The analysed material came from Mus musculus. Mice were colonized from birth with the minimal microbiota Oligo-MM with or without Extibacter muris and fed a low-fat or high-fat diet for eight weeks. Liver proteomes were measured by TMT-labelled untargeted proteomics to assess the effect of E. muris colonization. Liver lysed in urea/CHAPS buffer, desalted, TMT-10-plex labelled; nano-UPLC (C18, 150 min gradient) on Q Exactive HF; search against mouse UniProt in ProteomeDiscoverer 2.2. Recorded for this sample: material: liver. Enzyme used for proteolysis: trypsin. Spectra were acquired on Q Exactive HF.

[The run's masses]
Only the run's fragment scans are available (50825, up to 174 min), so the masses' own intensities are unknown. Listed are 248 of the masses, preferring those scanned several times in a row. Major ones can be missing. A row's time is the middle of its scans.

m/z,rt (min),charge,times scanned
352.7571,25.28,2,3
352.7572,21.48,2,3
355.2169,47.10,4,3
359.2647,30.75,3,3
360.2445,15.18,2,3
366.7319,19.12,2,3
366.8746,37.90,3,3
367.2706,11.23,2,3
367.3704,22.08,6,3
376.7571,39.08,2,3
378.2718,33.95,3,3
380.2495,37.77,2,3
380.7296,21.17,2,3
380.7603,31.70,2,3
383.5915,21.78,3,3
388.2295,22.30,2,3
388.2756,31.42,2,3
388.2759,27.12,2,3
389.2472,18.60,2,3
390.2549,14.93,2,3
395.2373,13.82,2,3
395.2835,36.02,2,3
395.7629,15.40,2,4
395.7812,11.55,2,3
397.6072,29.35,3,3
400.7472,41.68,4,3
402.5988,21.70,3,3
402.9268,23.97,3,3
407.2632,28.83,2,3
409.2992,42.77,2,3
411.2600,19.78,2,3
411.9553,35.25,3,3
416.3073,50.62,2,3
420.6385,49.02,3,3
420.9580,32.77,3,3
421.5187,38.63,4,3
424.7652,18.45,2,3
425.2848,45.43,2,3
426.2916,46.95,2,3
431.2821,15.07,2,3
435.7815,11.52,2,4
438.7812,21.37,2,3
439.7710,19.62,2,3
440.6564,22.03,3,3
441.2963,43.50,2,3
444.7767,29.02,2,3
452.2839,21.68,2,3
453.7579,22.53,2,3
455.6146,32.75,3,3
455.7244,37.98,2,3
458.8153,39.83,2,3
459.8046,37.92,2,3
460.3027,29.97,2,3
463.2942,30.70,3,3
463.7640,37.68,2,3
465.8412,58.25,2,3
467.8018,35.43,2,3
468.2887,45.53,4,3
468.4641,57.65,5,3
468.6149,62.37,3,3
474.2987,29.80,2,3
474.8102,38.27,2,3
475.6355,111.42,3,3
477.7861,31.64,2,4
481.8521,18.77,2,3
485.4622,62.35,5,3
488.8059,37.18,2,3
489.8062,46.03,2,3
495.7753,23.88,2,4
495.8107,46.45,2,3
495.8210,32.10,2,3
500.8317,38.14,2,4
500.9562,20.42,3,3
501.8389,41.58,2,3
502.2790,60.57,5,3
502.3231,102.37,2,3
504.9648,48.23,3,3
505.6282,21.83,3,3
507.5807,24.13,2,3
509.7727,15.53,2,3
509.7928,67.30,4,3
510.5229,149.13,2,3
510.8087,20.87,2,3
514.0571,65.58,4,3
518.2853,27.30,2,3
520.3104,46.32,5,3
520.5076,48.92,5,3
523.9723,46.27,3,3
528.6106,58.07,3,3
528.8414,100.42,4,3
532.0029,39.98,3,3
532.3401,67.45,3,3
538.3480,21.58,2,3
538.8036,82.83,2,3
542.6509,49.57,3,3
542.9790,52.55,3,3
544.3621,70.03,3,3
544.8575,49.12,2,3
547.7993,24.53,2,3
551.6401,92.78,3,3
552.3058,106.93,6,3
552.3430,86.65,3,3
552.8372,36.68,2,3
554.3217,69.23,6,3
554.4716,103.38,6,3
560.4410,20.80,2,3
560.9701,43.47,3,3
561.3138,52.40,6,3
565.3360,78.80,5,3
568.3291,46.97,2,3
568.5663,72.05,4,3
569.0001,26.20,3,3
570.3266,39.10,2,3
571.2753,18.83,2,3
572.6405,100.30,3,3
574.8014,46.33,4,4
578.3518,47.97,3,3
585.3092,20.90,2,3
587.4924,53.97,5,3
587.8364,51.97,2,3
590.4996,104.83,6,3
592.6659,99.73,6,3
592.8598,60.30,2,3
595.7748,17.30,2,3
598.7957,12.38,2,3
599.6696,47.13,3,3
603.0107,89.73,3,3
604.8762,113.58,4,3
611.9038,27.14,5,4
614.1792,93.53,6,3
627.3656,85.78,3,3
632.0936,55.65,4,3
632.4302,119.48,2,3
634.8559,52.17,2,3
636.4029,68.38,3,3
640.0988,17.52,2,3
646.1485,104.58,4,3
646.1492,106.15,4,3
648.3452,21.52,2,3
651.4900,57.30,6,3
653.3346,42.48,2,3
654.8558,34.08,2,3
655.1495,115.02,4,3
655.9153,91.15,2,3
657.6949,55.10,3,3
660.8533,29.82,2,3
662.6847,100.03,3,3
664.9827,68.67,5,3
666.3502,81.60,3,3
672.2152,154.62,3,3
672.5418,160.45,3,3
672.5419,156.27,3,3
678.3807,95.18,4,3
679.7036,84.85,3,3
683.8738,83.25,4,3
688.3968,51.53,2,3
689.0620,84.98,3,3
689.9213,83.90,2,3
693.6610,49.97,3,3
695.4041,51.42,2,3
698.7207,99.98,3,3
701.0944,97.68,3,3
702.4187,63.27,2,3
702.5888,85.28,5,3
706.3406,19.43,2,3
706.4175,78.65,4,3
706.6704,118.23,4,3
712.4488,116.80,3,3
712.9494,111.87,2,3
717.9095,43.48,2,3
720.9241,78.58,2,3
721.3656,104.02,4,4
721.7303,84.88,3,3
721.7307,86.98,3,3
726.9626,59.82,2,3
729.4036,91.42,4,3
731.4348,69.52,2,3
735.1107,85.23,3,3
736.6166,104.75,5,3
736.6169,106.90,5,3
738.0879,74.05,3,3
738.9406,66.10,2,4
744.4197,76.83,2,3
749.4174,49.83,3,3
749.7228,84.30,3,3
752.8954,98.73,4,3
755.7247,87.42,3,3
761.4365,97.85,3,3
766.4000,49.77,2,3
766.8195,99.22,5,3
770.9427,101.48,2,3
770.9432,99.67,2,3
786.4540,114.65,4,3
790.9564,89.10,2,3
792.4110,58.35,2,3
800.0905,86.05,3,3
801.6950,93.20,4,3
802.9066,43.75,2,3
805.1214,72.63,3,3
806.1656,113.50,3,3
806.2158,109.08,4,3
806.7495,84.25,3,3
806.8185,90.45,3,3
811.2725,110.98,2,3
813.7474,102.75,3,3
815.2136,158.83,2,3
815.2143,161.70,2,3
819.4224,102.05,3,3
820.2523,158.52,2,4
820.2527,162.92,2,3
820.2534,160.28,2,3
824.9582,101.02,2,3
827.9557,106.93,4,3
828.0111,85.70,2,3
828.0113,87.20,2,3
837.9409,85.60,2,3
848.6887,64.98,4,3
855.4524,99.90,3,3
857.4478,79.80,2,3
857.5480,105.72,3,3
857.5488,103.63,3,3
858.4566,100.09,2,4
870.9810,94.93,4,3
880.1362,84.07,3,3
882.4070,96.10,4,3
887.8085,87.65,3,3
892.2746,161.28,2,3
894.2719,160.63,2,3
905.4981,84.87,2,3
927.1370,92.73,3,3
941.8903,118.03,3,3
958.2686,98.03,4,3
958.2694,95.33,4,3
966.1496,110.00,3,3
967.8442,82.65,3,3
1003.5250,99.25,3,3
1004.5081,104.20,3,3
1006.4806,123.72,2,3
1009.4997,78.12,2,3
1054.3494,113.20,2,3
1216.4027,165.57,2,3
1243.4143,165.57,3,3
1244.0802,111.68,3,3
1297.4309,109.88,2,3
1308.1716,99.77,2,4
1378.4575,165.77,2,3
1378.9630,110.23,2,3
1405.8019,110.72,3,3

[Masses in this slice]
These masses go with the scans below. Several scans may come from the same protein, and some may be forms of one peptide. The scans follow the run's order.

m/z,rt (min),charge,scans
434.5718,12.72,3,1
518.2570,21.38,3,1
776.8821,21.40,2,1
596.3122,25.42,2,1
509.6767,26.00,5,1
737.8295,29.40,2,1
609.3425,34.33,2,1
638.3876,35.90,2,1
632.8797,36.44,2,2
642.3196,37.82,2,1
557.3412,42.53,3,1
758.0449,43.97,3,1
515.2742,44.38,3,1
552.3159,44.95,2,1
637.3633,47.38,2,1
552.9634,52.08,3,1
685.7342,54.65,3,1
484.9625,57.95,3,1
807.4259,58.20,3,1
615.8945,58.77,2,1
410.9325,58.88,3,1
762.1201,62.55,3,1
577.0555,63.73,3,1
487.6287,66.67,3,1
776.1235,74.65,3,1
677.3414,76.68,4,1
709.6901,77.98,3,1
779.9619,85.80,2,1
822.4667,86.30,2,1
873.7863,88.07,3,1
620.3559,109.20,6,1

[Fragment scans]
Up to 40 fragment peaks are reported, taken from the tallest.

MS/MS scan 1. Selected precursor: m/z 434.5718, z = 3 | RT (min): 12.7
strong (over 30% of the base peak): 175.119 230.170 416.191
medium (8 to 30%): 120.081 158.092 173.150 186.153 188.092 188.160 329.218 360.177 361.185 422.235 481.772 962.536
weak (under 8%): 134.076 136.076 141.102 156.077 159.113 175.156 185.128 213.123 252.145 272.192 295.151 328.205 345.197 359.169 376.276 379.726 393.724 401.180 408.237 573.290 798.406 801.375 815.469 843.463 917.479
Likeliest peptide: (tmt)-SR(me2)GGGGGGFHR [probable]
Protein: Splicing factor, proline- and glutamine-rich (Sfpq, Q8VIJ6)
Interpreted peaks: immonium F = 120.081, y1-NH3 = 158.092, y1 = 175.119, cleaved tag = 230.170, y2-NH3 = 295.151, b7++ = 393.724, b8++ = 422.235, y5 = 573.290, y9 = 801.375, a8 = 815.469, b8 = 843.463

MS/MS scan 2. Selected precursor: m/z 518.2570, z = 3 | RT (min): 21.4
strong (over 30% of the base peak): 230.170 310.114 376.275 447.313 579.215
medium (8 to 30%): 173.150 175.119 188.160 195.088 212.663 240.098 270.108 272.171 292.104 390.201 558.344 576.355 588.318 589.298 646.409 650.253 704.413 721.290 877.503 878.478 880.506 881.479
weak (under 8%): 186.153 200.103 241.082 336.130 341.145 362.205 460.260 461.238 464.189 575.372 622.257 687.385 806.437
Likeliest peptide: HGDPGDAAQQEAK(tmt) [confident]
Protein: Programmed cell death protein 5 (Pdcd5, P56812)
Interpreted peaks: b2 = 195.088, int AQ = 200.103, cleaved tag = 230.170, int GDP = 270.108, b3-H2O = 292.104, b3 = 310.114, int PGDA = 341.145, y1 = 376.275, y2 = 447.313, b5 = 464.189, y3-H2O = 558.344, y3 = 576.355, b6 = 579.215, a7 = 622.257, b7 = 650.253, y4-NH3 = 687.385, y4 = 704.413, b8 = 721.290

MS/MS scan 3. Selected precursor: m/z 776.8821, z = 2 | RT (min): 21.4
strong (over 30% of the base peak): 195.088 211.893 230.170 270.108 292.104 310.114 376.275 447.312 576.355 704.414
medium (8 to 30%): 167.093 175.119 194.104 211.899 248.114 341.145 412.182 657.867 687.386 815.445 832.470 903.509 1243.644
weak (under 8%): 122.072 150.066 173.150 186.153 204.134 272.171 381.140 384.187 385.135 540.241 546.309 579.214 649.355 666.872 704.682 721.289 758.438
Same neutral mass as scan 2, at another charge and at about the same time. The peaks in common include that scan's b2, b3, b6, b8, y1, y2, y3 and y4.
Likeliest peptide: HGDPGDAAQQEAK(tmt) [confident]
Protein: Programmed cell death protein 5 (Pdcd5, P56812)
Interpreted peaks: a2 = 167.093, b2 = 195.088, cleaved tag = 230.170, int GDP = 270.108, b3-H2O = 292.104, b3 = 310.114, int PGDA = 341.145, y1 = 376.275, int DPGD = 385.135, int PGDAA = 412.182, y2 = 447.312, int PGDAAQ = 540.241, y3 = 576.355, b6 = 579.214, y4-NH3 = 687.386, y4 = 704.414, b8 = 721.289, y5-NH3 = 815.445, y5 = 832.470, y6 = 903.509, y10 = 1243.644

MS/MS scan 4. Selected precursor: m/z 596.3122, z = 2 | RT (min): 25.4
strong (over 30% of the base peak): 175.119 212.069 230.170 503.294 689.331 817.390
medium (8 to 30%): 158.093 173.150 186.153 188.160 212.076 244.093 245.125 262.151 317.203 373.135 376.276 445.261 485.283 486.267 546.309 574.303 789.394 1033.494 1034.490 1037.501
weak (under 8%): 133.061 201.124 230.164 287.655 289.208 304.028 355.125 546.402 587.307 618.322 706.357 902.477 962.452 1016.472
Likeliest peptide: (tmt)-SQEDQLSR [confident]
Protein: Charged multivesicular body protein 1a (Chmp1a, Q921W0)
Interpreted peaks: y1-NH3 = 158.093, y1 = 175.119, int LS = 201.124, cleaved tag = 230.170, int DQ = 244.093, y2-NH3 = 245.125, y2 = 262.151, a1 = 289.208, b1 = 317.203, int QED-H2O = 355.125, int QED = 373.135, b2 = 445.261, y4-H2O = 485.283, y4-NH3 = 486.267, y4 = 503.294, a3 = 546.309, b3 = 574.303, precursor-H2O++ = 587.307, y5 = 618.322, b4 = 689.331, a5 = 789.394, b5 = 817.390

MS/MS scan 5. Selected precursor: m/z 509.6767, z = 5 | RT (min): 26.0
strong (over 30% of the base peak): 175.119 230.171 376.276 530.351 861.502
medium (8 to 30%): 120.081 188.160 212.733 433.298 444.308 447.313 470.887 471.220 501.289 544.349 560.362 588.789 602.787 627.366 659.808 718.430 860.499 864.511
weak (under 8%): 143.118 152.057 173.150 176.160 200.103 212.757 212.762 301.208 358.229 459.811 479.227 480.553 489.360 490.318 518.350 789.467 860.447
Likeliest peptide: (tmt)-TRGEEEGSENHAEK(tmt)PGK(tmt) at M+2 [probable]
Protein: Calmin (Clmn, Q8C5W0)
Interpreted peaks: cleaved tag = 230.171, y1 = 376.276, y2 = 433.298, y4++ = 444.308, y3 = 530.351, b9++ = 602.787, b10++ = 659.808

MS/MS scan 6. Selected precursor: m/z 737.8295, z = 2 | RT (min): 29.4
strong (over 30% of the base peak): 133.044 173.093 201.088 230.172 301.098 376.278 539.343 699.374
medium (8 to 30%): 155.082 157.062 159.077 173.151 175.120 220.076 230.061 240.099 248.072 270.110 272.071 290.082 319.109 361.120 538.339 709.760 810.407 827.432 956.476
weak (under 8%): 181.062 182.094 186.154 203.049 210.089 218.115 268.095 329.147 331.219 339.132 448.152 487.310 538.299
Likeliest peptide: AEC(cam)SAEQC(cam)YK(tmt) [confident]
Protein: NADP-dependent malic enzyme (Me1, P06801)
Interpreted peaks: immonium C(cam) = 133.044, a2 = 173.093, b2 = 201.088, cleaved tag = 230.172, int C(cam)SA-H2O = 301.098, int C(cam)SA = 319.109, int AEQ = 329.147, b3 = 361.120, y1 = 376.278, b4 = 448.152, y2 = 539.343, y3 = 699.374, y4-NH3 = 810.407, y4 = 827.432, y5 = 956.476

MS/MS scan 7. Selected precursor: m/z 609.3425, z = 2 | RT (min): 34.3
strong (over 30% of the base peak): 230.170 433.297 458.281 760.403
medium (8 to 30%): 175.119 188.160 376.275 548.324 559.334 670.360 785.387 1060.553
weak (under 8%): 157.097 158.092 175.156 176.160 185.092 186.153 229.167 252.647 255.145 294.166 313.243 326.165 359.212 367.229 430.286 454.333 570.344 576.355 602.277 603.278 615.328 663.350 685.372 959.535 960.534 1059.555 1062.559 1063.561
Likeliest peptide: (tmt)-EVPDDGK(tmt) [possible] / (tmt)-EVDPDGK(tmt) [unlikely]
The peaks leave doubt about the order of one residue pair.
Interpreted peaks under the best match: cleaved tag = 230.170, b1 = 359.212, y1 = 376.275, a2 = 430.286, y2 = 433.297, b2 = 458.281, y3 = 548.324, y4 = 663.350, b4 = 670.360, y5 = 760.403, b5 = 785.387

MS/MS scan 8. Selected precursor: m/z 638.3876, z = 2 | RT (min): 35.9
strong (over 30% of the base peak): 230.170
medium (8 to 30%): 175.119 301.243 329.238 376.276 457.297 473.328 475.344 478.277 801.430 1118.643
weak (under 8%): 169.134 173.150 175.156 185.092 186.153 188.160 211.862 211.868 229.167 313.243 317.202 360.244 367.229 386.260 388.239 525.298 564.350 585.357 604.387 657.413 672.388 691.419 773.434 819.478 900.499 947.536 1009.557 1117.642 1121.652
Likeliest peptide: (tmt)-VQQSEVK(tmt) [confident]
Protein: Perilipin-2 (Plin2, P43883)
Interpreted peaks: cleaved tag = 230.170, a1 = 301.243, b1 = 329.238, y1 = 376.276, b2 = 457.297, y2 = 475.344, b3 = 585.357, y3 = 604.387, b4 = 672.388, y4 = 691.419, a5 = 773.434, b5 = 801.430, y5 = 819.478, b6 = 900.499, y6 = 947.536

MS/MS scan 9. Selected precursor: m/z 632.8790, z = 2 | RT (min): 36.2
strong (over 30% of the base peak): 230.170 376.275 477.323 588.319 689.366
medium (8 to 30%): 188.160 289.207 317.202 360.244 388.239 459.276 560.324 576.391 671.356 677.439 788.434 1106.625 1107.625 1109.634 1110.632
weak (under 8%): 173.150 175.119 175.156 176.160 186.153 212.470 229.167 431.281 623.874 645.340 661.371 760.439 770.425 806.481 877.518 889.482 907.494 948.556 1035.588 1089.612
Likeliest peptide: (tmt)-SAAETVTK(tmt) [confident]
Protein: 10 kDa heat shock protein, mitochondrial (Hspe1, Q64433)
Interpreted peaks: cleaved tag = 230.170, a1 = 289.207, b1 = 317.202, a2 = 360.244, y1 = 376.275, b2 = 388.239, a3 = 431.281, b3 = 459.276, y2 = 477.323, a4 = 560.324, y3 = 576.391, b4 = 588.319, precursor-H2O++ = 623.874, a5 = 661.371, b5-H2O = 671.356, y4 = 677.439, b5 = 689.366, a6 = 760.439, b6-H2O = 770.425, b6 = 788.434, y5 = 806.481, y6 = 877.518, b7 = 889.482, y7 = 948.556

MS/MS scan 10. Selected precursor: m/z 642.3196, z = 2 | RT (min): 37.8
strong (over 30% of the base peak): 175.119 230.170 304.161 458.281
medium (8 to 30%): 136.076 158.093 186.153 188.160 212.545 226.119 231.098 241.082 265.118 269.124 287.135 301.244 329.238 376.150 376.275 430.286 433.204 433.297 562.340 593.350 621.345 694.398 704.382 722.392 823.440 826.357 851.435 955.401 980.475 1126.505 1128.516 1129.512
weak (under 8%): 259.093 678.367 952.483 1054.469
Likeliest peptide: (tmt)-VEYTEEER [confident]
Protein: Phenylalanine-4-hydroxylase (Pah, P16331)
Interpreted peaks: immonium Y = 136.076, y1-NH3 = 158.093, y1 = 175.119, cleaved tag = 230.170, int TE = 231.098, int EE-H2O = 241.082, int EE = 259.093, int YT = 265.118, y2-NH3 = 287.135, a1 = 301.244, y2 = 304.161, b1 = 329.238, a2 = 430.286, y3 = 433.204, b2 = 458.281, a3 = 593.350, b3 = 621.345, a4 = 694.398, b4-H2O = 704.382, b4 = 722.392, a5 = 823.440, y6 = 826.357, b5 = 851.435, a6 = 952.483, y7 = 955.401, b6 = 980.475

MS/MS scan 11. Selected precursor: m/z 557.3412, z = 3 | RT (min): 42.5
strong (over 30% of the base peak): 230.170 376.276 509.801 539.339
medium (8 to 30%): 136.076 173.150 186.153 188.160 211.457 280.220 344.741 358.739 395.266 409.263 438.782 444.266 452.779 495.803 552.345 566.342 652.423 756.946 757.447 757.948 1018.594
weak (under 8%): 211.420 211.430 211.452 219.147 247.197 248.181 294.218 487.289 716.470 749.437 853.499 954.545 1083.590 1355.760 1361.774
Likeliest peptide: (tmt)-K(tmt)ETSNLYK(tmt) [confident]
Protein: Protein NipSnap homolog 1 (Nipsnap1, O55125)
Interpreted peaks: immonium Y = 136.076, cleaved tag = 230.170, b1++ = 294.218, b2++ = 358.739, y1 = 376.276, b3++ = 409.263, b4-NH3++ = 444.266, b4++ = 452.779, b5++ = 509.801, y2 = 539.339, b6++ = 566.342, y3 = 652.423, b2 = 716.470, y4-NH3 = 749.437, y5 = 853.499, y6 = 954.545, b5 = 1018.594, y7 = 1083.590

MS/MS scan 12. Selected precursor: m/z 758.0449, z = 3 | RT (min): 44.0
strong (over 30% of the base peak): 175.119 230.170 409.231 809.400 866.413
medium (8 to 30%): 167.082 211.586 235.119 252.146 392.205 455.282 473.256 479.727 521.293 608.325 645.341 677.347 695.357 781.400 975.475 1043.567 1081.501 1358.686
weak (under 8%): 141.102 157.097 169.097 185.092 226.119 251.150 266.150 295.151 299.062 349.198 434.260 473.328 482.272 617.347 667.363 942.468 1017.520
Likeliest peptide: (tmt)-GFSSSNPSVVSQPASSDPHR [probable]
Protein: Disabled homolog 2 (Dab2, P98078)
Interpreted peaks: int PA-CO = 141.102, int PS-CO = 157.097, int PS-H2O = 167.082, int PA = 169.097, y1 = 175.119, int PS = 185.092, int QP = 226.119, cleaved tag = 230.170, int PH = 235.119, y2-NH3 = 295.151, y3-NH3 = 392.205, y3 = 409.231, b2 = 434.260, b3 = 521.293, b4 = 608.325, a5 = 667.363, b5-H2O = 677.347, b5 = 695.357, a6 = 781.400, b6 = 809.400, y8 = 866.413, b8-H2O = 975.475, y10 = 1081.501

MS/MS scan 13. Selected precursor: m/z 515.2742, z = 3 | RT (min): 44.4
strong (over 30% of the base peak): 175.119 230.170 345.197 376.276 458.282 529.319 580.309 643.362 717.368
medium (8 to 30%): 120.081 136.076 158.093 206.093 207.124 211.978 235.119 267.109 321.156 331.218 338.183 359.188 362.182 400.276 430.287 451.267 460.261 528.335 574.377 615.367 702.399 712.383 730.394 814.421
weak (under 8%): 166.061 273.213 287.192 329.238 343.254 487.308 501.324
Likeliest peptide: (tmt)-DIANSPHELYR [confident]
Protein: Collagen alpha-2(VI) chain (Col6a2, Q02788)
Interpreted peaks: immonium Y = 136.076, y1-NH3 = 158.093, y1 = 175.119, int PH-CO = 207.124, cleaved tag = 230.170, int PH = 235.119, int HE = 267.109, y2-NH3 = 321.156, y2 = 338.183, b1 = 345.197, y5++ = 359.188, a2 = 430.287, y3 = 451.267, b2 = 458.282, a3 = 501.324, b3 = 529.319, y4 = 580.309, a4 = 615.367, b4 = 643.362, a5 = 702.399, b5-H2O = 712.383, y5 = 717.368, b5 = 730.394, y6 = 814.421

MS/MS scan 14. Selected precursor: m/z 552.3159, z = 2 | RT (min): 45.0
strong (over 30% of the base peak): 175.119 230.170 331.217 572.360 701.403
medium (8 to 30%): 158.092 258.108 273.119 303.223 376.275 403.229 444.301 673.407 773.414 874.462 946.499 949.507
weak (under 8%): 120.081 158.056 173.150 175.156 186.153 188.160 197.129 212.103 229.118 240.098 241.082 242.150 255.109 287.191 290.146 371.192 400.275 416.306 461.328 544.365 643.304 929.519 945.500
Likeliest peptide: (tmt)-TIQELDR [confident]
Protein: Phenylalanine-4-hydroxylase (Pah, P16331)
Interpreted peaks: y1-NH3 = 158.092, y1 = 175.119, int LD = 229.118, cleaved tag = 230.170, int QE-H2O = 240.098, int IQ = 242.150, int QE = 258.108, y2-NH3 = 273.119, y2 = 290.146, a1 = 303.223, b1 = 331.217, int IQE = 371.192, y3 = 403.229, a2 = 416.306, b2 = 444.301, a3 = 544.365, b3 = 572.360, y5-NH3 = 643.304, a4 = 673.407, b4 = 701.403, y6 = 773.414, b6 = 929.519

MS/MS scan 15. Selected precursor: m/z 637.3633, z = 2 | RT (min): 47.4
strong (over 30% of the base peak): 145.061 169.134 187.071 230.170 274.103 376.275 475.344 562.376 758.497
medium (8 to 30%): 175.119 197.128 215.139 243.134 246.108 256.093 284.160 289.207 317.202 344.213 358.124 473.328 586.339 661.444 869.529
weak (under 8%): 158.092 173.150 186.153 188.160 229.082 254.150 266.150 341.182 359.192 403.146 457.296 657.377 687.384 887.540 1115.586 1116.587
Likeliest peptide: SGEIEPVSVK(tmt) [confident]
Protein: 10 kDa heat shock protein, mitochondrial (Hspe1, Q64433)
Interpreted peaks: b2 = 145.061, int PV-CO = 169.134, int GE = 187.071, int PV = 197.128, int EI-CO = 215.139, cleaved tag = 230.170, int EI = 243.134, a3 = 246.108, b3-H2O = 256.093, int PVS-H2O = 266.150, b3 = 274.103, int PVS = 284.160, y1 = 376.275, y2 = 475.344, y3 = 562.376, y4 = 661.444, y5 = 758.497, y6-H2O = 869.529, y6 = 887.540

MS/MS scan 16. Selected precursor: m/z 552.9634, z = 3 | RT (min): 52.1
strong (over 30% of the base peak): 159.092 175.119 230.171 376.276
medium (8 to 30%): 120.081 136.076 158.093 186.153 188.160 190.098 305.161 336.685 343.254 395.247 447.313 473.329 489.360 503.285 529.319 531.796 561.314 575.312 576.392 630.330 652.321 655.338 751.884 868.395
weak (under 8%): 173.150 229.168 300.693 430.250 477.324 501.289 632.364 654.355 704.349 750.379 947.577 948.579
Likeliest peptide: (tmt)-SK(tmt)DSEGSWFR [confident]
Protein: Protein NipSnap homolog 1 (Nipsnap1, O55125)
Interpreted peaks: immonium F = 120.081, y1-NH3 = 158.093, immonium W = 159.092, y1 = 175.119, cleaved tag = 230.171, y2-NH3 = 305.161, b3++ = 395.247, b4-NH3++ = 430.250, b5++ = 503.285, b6++ = 531.796, b7++ = 575.312, y5 = 652.321, y7 = 868.395

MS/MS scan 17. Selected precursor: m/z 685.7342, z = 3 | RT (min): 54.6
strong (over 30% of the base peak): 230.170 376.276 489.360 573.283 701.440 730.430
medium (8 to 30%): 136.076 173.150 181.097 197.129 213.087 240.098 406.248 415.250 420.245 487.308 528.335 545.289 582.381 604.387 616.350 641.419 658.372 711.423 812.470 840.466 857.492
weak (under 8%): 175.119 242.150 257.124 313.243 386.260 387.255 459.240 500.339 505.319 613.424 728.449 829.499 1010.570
Likeliest peptide: QLK(tmt)EELGAQQPDLK(tmt) [confident]
Protein: Sepiapterin reductase (Spr, Q64105)
Interpreted peaks: int PD = 213.087, cleaved tag = 230.170, b2 = 242.150, int QQ = 257.124, y1 = 376.276, y5-H2O++ = 406.248, y5++ = 415.250, b5-H2O++ = 420.245, int K(tmt)E = 487.308, y2 = 489.360, b3-NH3 = 582.381, y3 = 604.387, int K(tmt)EE = 616.350, y4 = 701.440, b4-NH3 = 711.423, b4 = 728.449, y5-NH3 = 812.470, y5 = 829.499, b13++ = 840.466, b5 = 857.492, b7-NH3 = 1010.570

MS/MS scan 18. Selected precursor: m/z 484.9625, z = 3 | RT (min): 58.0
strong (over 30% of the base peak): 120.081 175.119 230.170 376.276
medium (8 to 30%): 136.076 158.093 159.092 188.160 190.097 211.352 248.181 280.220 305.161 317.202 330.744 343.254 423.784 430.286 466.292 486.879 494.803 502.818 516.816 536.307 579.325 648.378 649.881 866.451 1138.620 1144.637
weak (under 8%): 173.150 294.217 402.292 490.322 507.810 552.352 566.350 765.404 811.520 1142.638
Likeliest peptide: (tmt)-K(tmt)TWGTVFR [confident]
Protein: Phenylalanine-4-hydroxylase (Pah, P16331)
Interpreted peaks: immonium F = 120.081, y1-NH3 = 158.093, immonium W = 159.092, y1 = 175.119, cleaved tag = 230.170, b1++ = 294.217, y2-NH3 = 305.161, b4++ = 466.292, b5-H2O++ = 507.810, b5++ = 516.816, b6++ = 566.350, y5 = 579.325, y6 = 765.404, y7 = 866.451

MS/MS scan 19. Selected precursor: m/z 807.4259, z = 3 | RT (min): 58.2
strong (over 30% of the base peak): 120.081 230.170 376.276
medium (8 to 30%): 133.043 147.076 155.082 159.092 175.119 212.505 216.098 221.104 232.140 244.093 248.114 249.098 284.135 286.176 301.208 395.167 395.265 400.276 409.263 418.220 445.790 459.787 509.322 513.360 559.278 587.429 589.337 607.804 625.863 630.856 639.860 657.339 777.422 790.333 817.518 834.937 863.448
Likeliest peptide: (tmt)-K(tmt)TETVC(cam)TFQDGALVQHQ [confident]
Protein: Fatty acid-binding protein 5 (Fabp5, Q05816)
Interpreted peaks: immonium F = 120.081, immonium C(cam) = 133.043, y1 = 147.076, cleaved tag = 230.170, int DGA = 244.093, y2 = 284.135, y3-NH3 = 395.167, b3++ = 409.263, b4++ = 459.787, b5++ = 509.322, b1 = 587.429, b6++ = 589.337, b7-H2O++ = 630.856, b7++ = 639.860, b9++ = 777.422, b3 = 817.518, b10++ = 834.937, b11++ = 863.448

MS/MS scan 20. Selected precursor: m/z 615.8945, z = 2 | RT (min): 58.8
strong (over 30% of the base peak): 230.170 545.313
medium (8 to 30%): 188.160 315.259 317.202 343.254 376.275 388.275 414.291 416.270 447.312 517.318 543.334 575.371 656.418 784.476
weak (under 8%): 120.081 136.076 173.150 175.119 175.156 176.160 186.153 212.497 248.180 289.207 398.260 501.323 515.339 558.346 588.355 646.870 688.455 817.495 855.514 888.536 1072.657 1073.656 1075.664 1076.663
Likeliest peptide: (tmt)-LAELQAK(tmt) [confident]
Protein: Programmed cell death protein 5 (Pdcd5, P56812)
Interpreted peaks: cleaved tag = 230.170, a1 = 315.259, b1 = 343.254, y1 = 376.275, b2 = 414.291, y2 = 447.312, a3 = 515.339, b3 = 543.334, y3-NH3 = 558.346, y3 = 575.371, b4 = 656.418, y4 = 688.455, b5 = 784.476, y5 = 817.495, b6 = 855.514, y6 = 888.536

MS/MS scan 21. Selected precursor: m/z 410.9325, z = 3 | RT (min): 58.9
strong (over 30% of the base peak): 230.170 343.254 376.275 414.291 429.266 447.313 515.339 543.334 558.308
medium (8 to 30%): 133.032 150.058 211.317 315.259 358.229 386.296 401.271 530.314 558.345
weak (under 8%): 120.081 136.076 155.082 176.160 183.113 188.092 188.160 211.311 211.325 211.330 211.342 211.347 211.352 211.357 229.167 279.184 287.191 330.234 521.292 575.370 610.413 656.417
The same neutral mass as scan 20, in a different charge state and at about the same time. Shared peaks include that scan's b1, b2, b3, b4, y1, y2 and y3.
Likeliest peptide: (tmt)-LAELQAK(tmt) [confident]
Protein: Programmed cell death protein 5 (Pdcd5, P56812)
Interpreted peaks: cleaved tag = 230.170, a1 = 315.259, b1 = 343.254, y1 = 376.275, a2 = 386.296, b2 = 414.291, y2 = 447.313, a3 = 515.339, b3 = 543.334, y3-NH3 = 558.345, y3 = 575.370, b4 = 656.417

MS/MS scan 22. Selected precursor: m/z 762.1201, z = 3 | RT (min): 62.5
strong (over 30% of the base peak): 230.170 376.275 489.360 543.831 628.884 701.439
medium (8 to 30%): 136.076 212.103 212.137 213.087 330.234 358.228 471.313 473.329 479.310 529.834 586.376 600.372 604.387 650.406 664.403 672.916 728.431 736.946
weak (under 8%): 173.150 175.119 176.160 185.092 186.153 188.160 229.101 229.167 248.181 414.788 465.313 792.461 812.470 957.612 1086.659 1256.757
Against scan 17, this peptide measures about 229.16 Da heavier. Shared peaks include that scan's y1, y2, y3 and y4. Shifted by that mass: that scan's b2 to 471.313, b4 to 957.612, b5 to 1086.659.
Likeliest peptide: (tmt)-QLK(tmt)EELGAQQPDLK(tmt) [confident]
Protein: Sepiapterin reductase (Spr, Q64105)
Interpreted peaks: int PD-CO = 185.092, int PD = 213.087, cleaved tag = 230.170, a1 = 330.234, b1 = 358.228, y1 = 376.275, b3++ = 414.788, b2 = 471.313, b4++ = 479.310, y2 = 489.360, b5++ = 543.831, y3-H2O = 586.376, b6++ = 600.372, y3 = 604.387, b7++ = 628.884, b8++ = 664.403, y4 = 701.439, b9++ = 728.431, b10++ = 792.461, y5-NH3 = 812.470, b4 = 957.612, b5 = 1086.659, b7 = 1256.757

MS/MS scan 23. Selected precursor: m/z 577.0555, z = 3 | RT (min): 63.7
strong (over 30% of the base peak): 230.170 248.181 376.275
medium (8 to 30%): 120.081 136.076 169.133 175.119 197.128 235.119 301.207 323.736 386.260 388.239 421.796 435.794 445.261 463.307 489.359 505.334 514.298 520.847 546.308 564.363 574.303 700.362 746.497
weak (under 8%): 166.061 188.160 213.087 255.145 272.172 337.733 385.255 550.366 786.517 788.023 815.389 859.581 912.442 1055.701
Likeliest peptide: (tmt)-SK(tmt)PVLGSIIK(tmt) [confident]
Protein: Phenylalanine-4-hydroxylase (Pah, P16331)
Interpreted peaks: cleaved tag = 230.170, b2++ = 337.733, y1 = 376.275, b3++ = 386.260, b4++ = 435.794, y2 = 489.359, b6++ = 520.847, b7++ = 564.363, y5 = 746.497, y6 = 859.581, y8 = 1055.701

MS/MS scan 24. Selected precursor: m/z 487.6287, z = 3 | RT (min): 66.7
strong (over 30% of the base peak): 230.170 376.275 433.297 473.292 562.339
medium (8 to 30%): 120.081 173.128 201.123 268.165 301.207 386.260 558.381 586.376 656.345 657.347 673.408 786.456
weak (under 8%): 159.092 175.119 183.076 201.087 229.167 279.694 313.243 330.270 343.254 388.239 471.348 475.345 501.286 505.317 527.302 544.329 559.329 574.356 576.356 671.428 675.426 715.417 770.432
Likeliest peptide: (ac)-ASLK(tmt)DLEGK(tmt) [confident]
Protein: Fatty acid-binding protein 5 (Fabp5, Q05816)
Interpreted peaks: b2-H2O = 183.076, b2 = 201.087, cleaved tag = 230.170, y1 = 376.275, y2 = 433.297, y3-H2O = 544.329, int SLK(tmt) = 558.381, y3 = 562.339, y6++ = 574.356, int LK(tmt)D = 586.376, b4 = 671.428, int SLK(tmt)D = 673.408, y4 = 675.426, int K(tmt)DLE = 715.417, b5 = 786.456

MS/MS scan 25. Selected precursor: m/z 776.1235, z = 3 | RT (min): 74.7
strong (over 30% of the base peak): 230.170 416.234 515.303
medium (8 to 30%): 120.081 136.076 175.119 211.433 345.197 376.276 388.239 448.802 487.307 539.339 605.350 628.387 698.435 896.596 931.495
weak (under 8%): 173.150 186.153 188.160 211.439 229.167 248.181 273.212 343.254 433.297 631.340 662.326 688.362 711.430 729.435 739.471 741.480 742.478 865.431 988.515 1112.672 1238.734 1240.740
Likeliest peptide: (tmt)-DAVITSN(deam)GLLTDK(tmt)YK(tmt) [confident]
Protein: Alpha-aminoadipic semialdehyde synthase, mitochondrial (Aass, Q99K67)
Interpreted peaks: immonium Y = 136.076, cleaved tag = 230.170, b1 = 345.197, y1 = 376.276, a2 = 388.239, b2 = 416.234, y3++ = 448.802, a3 = 487.307, b3 = 515.303, y2 = 539.339, b4 = 628.387, y8++ = 698.435, b5-H2O = 711.430, b5 = 729.435, y3 = 896.596, b7 = 931.495, b8 = 988.515, y5 = 1112.672

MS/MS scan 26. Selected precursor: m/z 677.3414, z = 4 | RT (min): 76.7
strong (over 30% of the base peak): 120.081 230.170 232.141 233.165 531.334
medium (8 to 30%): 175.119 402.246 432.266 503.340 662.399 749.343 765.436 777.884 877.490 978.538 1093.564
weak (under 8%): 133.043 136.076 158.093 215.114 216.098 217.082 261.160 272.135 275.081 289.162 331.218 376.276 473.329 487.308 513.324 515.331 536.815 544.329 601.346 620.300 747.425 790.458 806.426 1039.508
Likeliest peptide: (tmt)-TTVFSC(cam)NLGEK(tmt)FDETTADGR [confident]
Protein: Fatty acid-binding protein 5 (Fabp5, Q05816)
Interpreted peaks: immonium F = 120.081, immonium C(cam) = 133.043, y1-NH3 = 158.093, y1 = 175.119, y2-NH3 = 215.114, cleaved tag = 230.170, y2 = 232.141, int C(cam)N = 275.081, b1 = 331.218, b2 = 432.266, int EK(tmt) = 487.308, a3 = 503.340, b3-H2O = 513.324, b3 = 531.334, int GEK(tmt) = 544.329, y6 = 620.300, b5-H2O = 747.425, y7 = 749.343, b5 = 765.436, y12++ = 777.884, b7 = 1039.508

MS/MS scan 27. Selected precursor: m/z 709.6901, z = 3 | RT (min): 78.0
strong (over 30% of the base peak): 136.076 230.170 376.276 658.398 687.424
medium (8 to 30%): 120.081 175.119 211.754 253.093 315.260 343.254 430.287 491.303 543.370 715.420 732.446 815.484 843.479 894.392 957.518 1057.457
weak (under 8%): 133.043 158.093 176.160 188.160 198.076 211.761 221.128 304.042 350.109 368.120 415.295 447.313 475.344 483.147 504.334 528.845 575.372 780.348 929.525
Likeliest peptide: (tmt)-LSLDGQNIYNAC(cam)C(cam)TLR [confident]
Protein: Polypyrimidine tract-binding protein 1 (Ptbp1, P17225)
Interpreted peaks: immonium C(cam) = 133.043, immonium Y = 136.076, y1-NH3 = 158.093, y1 = 175.119, cleaved tag = 230.170, a1 = 315.260, b1 = 343.254, b2 = 430.287, b3 = 543.370, b4 = 658.398, a5 = 687.424, b5 = 715.420, y6 = 780.348, a6 = 815.484, b6 = 843.479, y7 = 894.392, a7 = 929.525, b7 = 957.518, y8 = 1057.457

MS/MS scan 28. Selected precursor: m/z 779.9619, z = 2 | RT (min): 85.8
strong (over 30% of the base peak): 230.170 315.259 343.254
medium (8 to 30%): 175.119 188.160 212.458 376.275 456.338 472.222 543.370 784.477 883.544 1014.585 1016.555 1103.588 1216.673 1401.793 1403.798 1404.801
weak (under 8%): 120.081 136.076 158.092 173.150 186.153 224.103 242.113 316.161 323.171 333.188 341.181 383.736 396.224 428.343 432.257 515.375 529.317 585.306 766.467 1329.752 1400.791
Likeliest peptide: (tmt)-LLSPGSVMLVSAR [confident]
Protein: Sepiapterin reductase (Spr, Q64105)
Interpreted peaks: y1-NH3 = 158.092, y1 = 175.119, int SPG-H2O = 224.103, cleaved tag = 230.170, int SPG = 242.113, a1 = 315.259, y3-NH3 = 316.161, y3 = 333.188, int PGSV = 341.181, b1 = 343.254, a2 = 428.343, y4 = 432.257, b2 = 456.338, int PGSVM = 472.222, a3 = 515.375, b3 = 543.370, int PGSVML = 585.306, b6-H2O = 766.467, b6 = 784.477, b7 = 883.544, b8 = 1014.585, y10 = 1016.555, y11 = 1103.588, y12 = 1216.673

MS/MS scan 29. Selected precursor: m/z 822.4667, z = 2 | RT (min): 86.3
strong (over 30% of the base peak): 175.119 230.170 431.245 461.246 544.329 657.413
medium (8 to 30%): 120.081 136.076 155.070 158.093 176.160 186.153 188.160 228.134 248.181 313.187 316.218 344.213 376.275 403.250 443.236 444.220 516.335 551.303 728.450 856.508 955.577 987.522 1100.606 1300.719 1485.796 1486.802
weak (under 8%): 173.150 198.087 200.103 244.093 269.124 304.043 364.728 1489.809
Likeliest peptide: (tmt)-NSILAQVLDQSAR [confident]
Protein: Programmed cell death protein 5 (Pdcd5, P56812)
Interpreted peaks: y1-NH3 = 158.093, y1 = 175.119, int AQ = 200.103, int QV = 228.134, cleaved tag = 230.170, int DQ = 244.093, int LAQ = 313.187, a1 = 316.218, b1 = 344.213, a2 = 403.250, b2 = 431.245, y4-H2O = 443.236, y4-NH3 = 444.220, y4 = 461.246, a3 = 516.335, b3 = 544.329, b4 = 657.413, b5 = 728.450, b6 = 856.508, b7 = 955.577, y9 = 987.522, y10 = 1100.606, y12 = 1300.719

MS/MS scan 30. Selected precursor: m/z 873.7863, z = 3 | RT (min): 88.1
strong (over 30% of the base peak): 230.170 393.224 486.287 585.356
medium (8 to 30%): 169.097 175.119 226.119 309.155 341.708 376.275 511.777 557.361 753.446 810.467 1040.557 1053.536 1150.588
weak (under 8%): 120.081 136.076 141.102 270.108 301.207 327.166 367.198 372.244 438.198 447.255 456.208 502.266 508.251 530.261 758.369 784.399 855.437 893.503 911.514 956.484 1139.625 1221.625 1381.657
Likeliest peptide: (tmt)-AANVPAGTEVVC(cam)APPTAYIDFAR [confident]
Protein: Triosephosphate isomerase (Tpi1, P17751)
Interpreted peaks: immonium F = 120.081, immonium Y = 136.076, int PA-CO = 141.102, int PA = 169.097, y1 = 175.119, int PAG = 226.119, cleaved tag = 230.170, b1 = 301.207, int PAGT = 327.166, int APPT = 367.198, b2 = 372.244, y3 = 393.224, int PAGTE = 456.208, b3 = 486.287, y4 = 508.251, int PPTAY = 530.261, a4 = 557.361, b4 = 585.356, b6 = 753.446, y6 = 784.399, b7 = 810.467, y7 = 855.437, b8-H2O = 893.503, b8 = 911.514, y8 = 956.484, b9 = 1040.557, y9 = 1053.536, b10 = 1139.625, y10 = 1150.588, y11 = 1221.625, y12 = 1381.657

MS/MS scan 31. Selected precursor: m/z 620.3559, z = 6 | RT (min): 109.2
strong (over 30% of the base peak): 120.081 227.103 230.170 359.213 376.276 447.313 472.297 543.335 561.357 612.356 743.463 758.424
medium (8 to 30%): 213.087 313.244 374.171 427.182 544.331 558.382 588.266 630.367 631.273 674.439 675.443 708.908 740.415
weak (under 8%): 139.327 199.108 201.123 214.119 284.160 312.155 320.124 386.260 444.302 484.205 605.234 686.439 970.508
Likeliest peptide: (tmt)-ELASQPDVDGFLVGGASLK(tmt)PEFVDIINAK(tmt) [probable]
Protein: Triosephosphate isomerase (Tpi1, P17751)
Interpreted peaks: immonium F = 120.081, int PE-CO = 199.108, int SL = 201.123, int PD = 213.087, int VGG = 214.119, int PE = 227.103, cleaved tag = 230.170, int PDV = 312.155, int DGF = 320.124, b1 = 359.213, int PEF = 374.171, y1 = 376.276, int PDVD = 427.182, a2 = 444.302, y2 = 447.313, b2 = 472.297, int PDVDG = 484.205, b3 = 543.335, y3-NH3 = 544.331, int SLK(tmt) = 558.382, y3 = 561.357, int PEFVD = 588.266, b4-H2O = 612.356, b4 = 630.367, int PDVDGF = 631.273, y4 = 674.439, b5-H2O = 740.415, b5 = 758.424, b7 = 970.508

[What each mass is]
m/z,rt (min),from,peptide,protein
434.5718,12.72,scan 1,(tmt)-SR(me2)GGGGGGFHR,Sfpq
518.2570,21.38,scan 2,HGDPGDAAQQEAK(tmt),Pdcd5
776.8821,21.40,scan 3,HGDPGDAAQQEAK(tmt),Pdcd5
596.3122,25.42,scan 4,(tmt)-SQEDQLSR,Chmp1a
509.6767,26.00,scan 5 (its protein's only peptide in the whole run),(tmt)-TRGEEEGSENHAEK(tmt)PGK(tmt) at M+2,Clmn (rests on one peptide)
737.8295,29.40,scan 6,AEC(cam)SAEQC(cam)YK(tmt),Me1
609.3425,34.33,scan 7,(tmt)-EVPDDGK(tmt) (uncertain),-
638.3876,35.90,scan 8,(tmt)-VQQSEVK(tmt),Plin2
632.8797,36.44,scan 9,(tmt)-SAAETVTK(tmt),Hspe1
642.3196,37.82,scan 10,(tmt)-VEYTEEER,Pah
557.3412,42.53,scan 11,(tmt)-K(tmt)ETSNLYK(tmt),Nipsnap1
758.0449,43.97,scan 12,(tmt)-GFSSSNPSVVSQPASSDPHR,Dab2
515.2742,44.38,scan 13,(tmt)-DIANSPHELYR,Col6a2
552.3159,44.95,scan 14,(tmt)-TIQELDR,Pah
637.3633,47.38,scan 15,SGEIEPVSVK(tmt),Hspe1
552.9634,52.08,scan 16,(tmt)-SK(tmt)DSEGSWFR,Nipsnap1
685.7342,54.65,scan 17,QLK(tmt)EELGAQQPDLK(tmt),Spr
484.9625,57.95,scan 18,(tmt)-K(tmt)TWGTVFR,Pah
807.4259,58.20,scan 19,(tmt)-K(tmt)TETVC(cam)TFQDGALVQHQ,Fabp5
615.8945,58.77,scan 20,(tmt)-LAELQAK(tmt),Pdcd5
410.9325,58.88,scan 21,(tmt)-LAELQAK(tmt),Pdcd5
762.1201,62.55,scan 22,(tmt)-QLK(tmt)EELGAQQPDLK(tmt),Spr
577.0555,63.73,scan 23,(tmt)-SK(tmt)PVLGSIIK(tmt),Pah
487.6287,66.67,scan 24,(ac)-ASLK(tmt)DLEGK(tmt),Fabp5
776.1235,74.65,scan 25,(tmt)-DAVITSN(deam)GLLTDK(tmt)YK(tmt),Aass
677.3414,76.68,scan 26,(tmt)-TTVFSC(cam)NLGEK(tmt)FDETTADGR,Fabp5
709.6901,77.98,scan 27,(tmt)-LSLDGQNIYNAC(cam)C(cam)TLR,Ptbp1
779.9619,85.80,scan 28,(tmt)-LLSPGSVMLVSAR,Spr
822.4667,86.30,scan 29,(tmt)-NSILAQVLDQSAR,Pdcd5
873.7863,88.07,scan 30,(tmt)-AANVPAGTEVVC(cam)APPTAYIDFAR,Tpi1
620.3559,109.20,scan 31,(tmt)-ELASQPDVDGFLVGGASLK(tmt)PEFVDIINAK(tmt),Tpi1

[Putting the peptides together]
- Scans 2, 3, 20, 21 and 29: 3 peptides of Programmed cell death protein 5 (Pdcd5, P56812). These scans cover residues 14-33 and 41-53 of its 126 residues.
- Scans 9 and 15: 2 peptides of 10 kDa heat shock protein, mitochondrial (Hspe1, Q64433). These scans cover residues 21-28 and 57-66 of its 102 residues.
- Scans 10, 14, 18 and 23: 4 peptides of Phenylalanine-4-hydroxylase (Pah, P16331). These scans cover residues 87-96, 124-130 and 177-192 of its 453 residues.
- Scans 11 and 16: 2 peptides of Protein NipSnap homolog 1 (Nipsnap1, O55125). These scans cover residues 36-45 and 66-73 of its 284 residues.
- Scans 17, 22 and 28: 2 peptides of Sepiapterin reductase (Spr, Q64105). These scans cover residues 31-43 and 50-63 of its 261 residues.
- Scans 19, 24 and 26: 3 peptides of Fatty acid-binding protein 5 (Fabp5, Q05816). These scans cover residues 2-10 and 62-98 of its 135 residues.
- Scans 30 and 31: 2 peptides of Triosephosphate isomerase (Tpi1, P17751). These scans cover residues 31-53 and 220-248 of its 249 residues.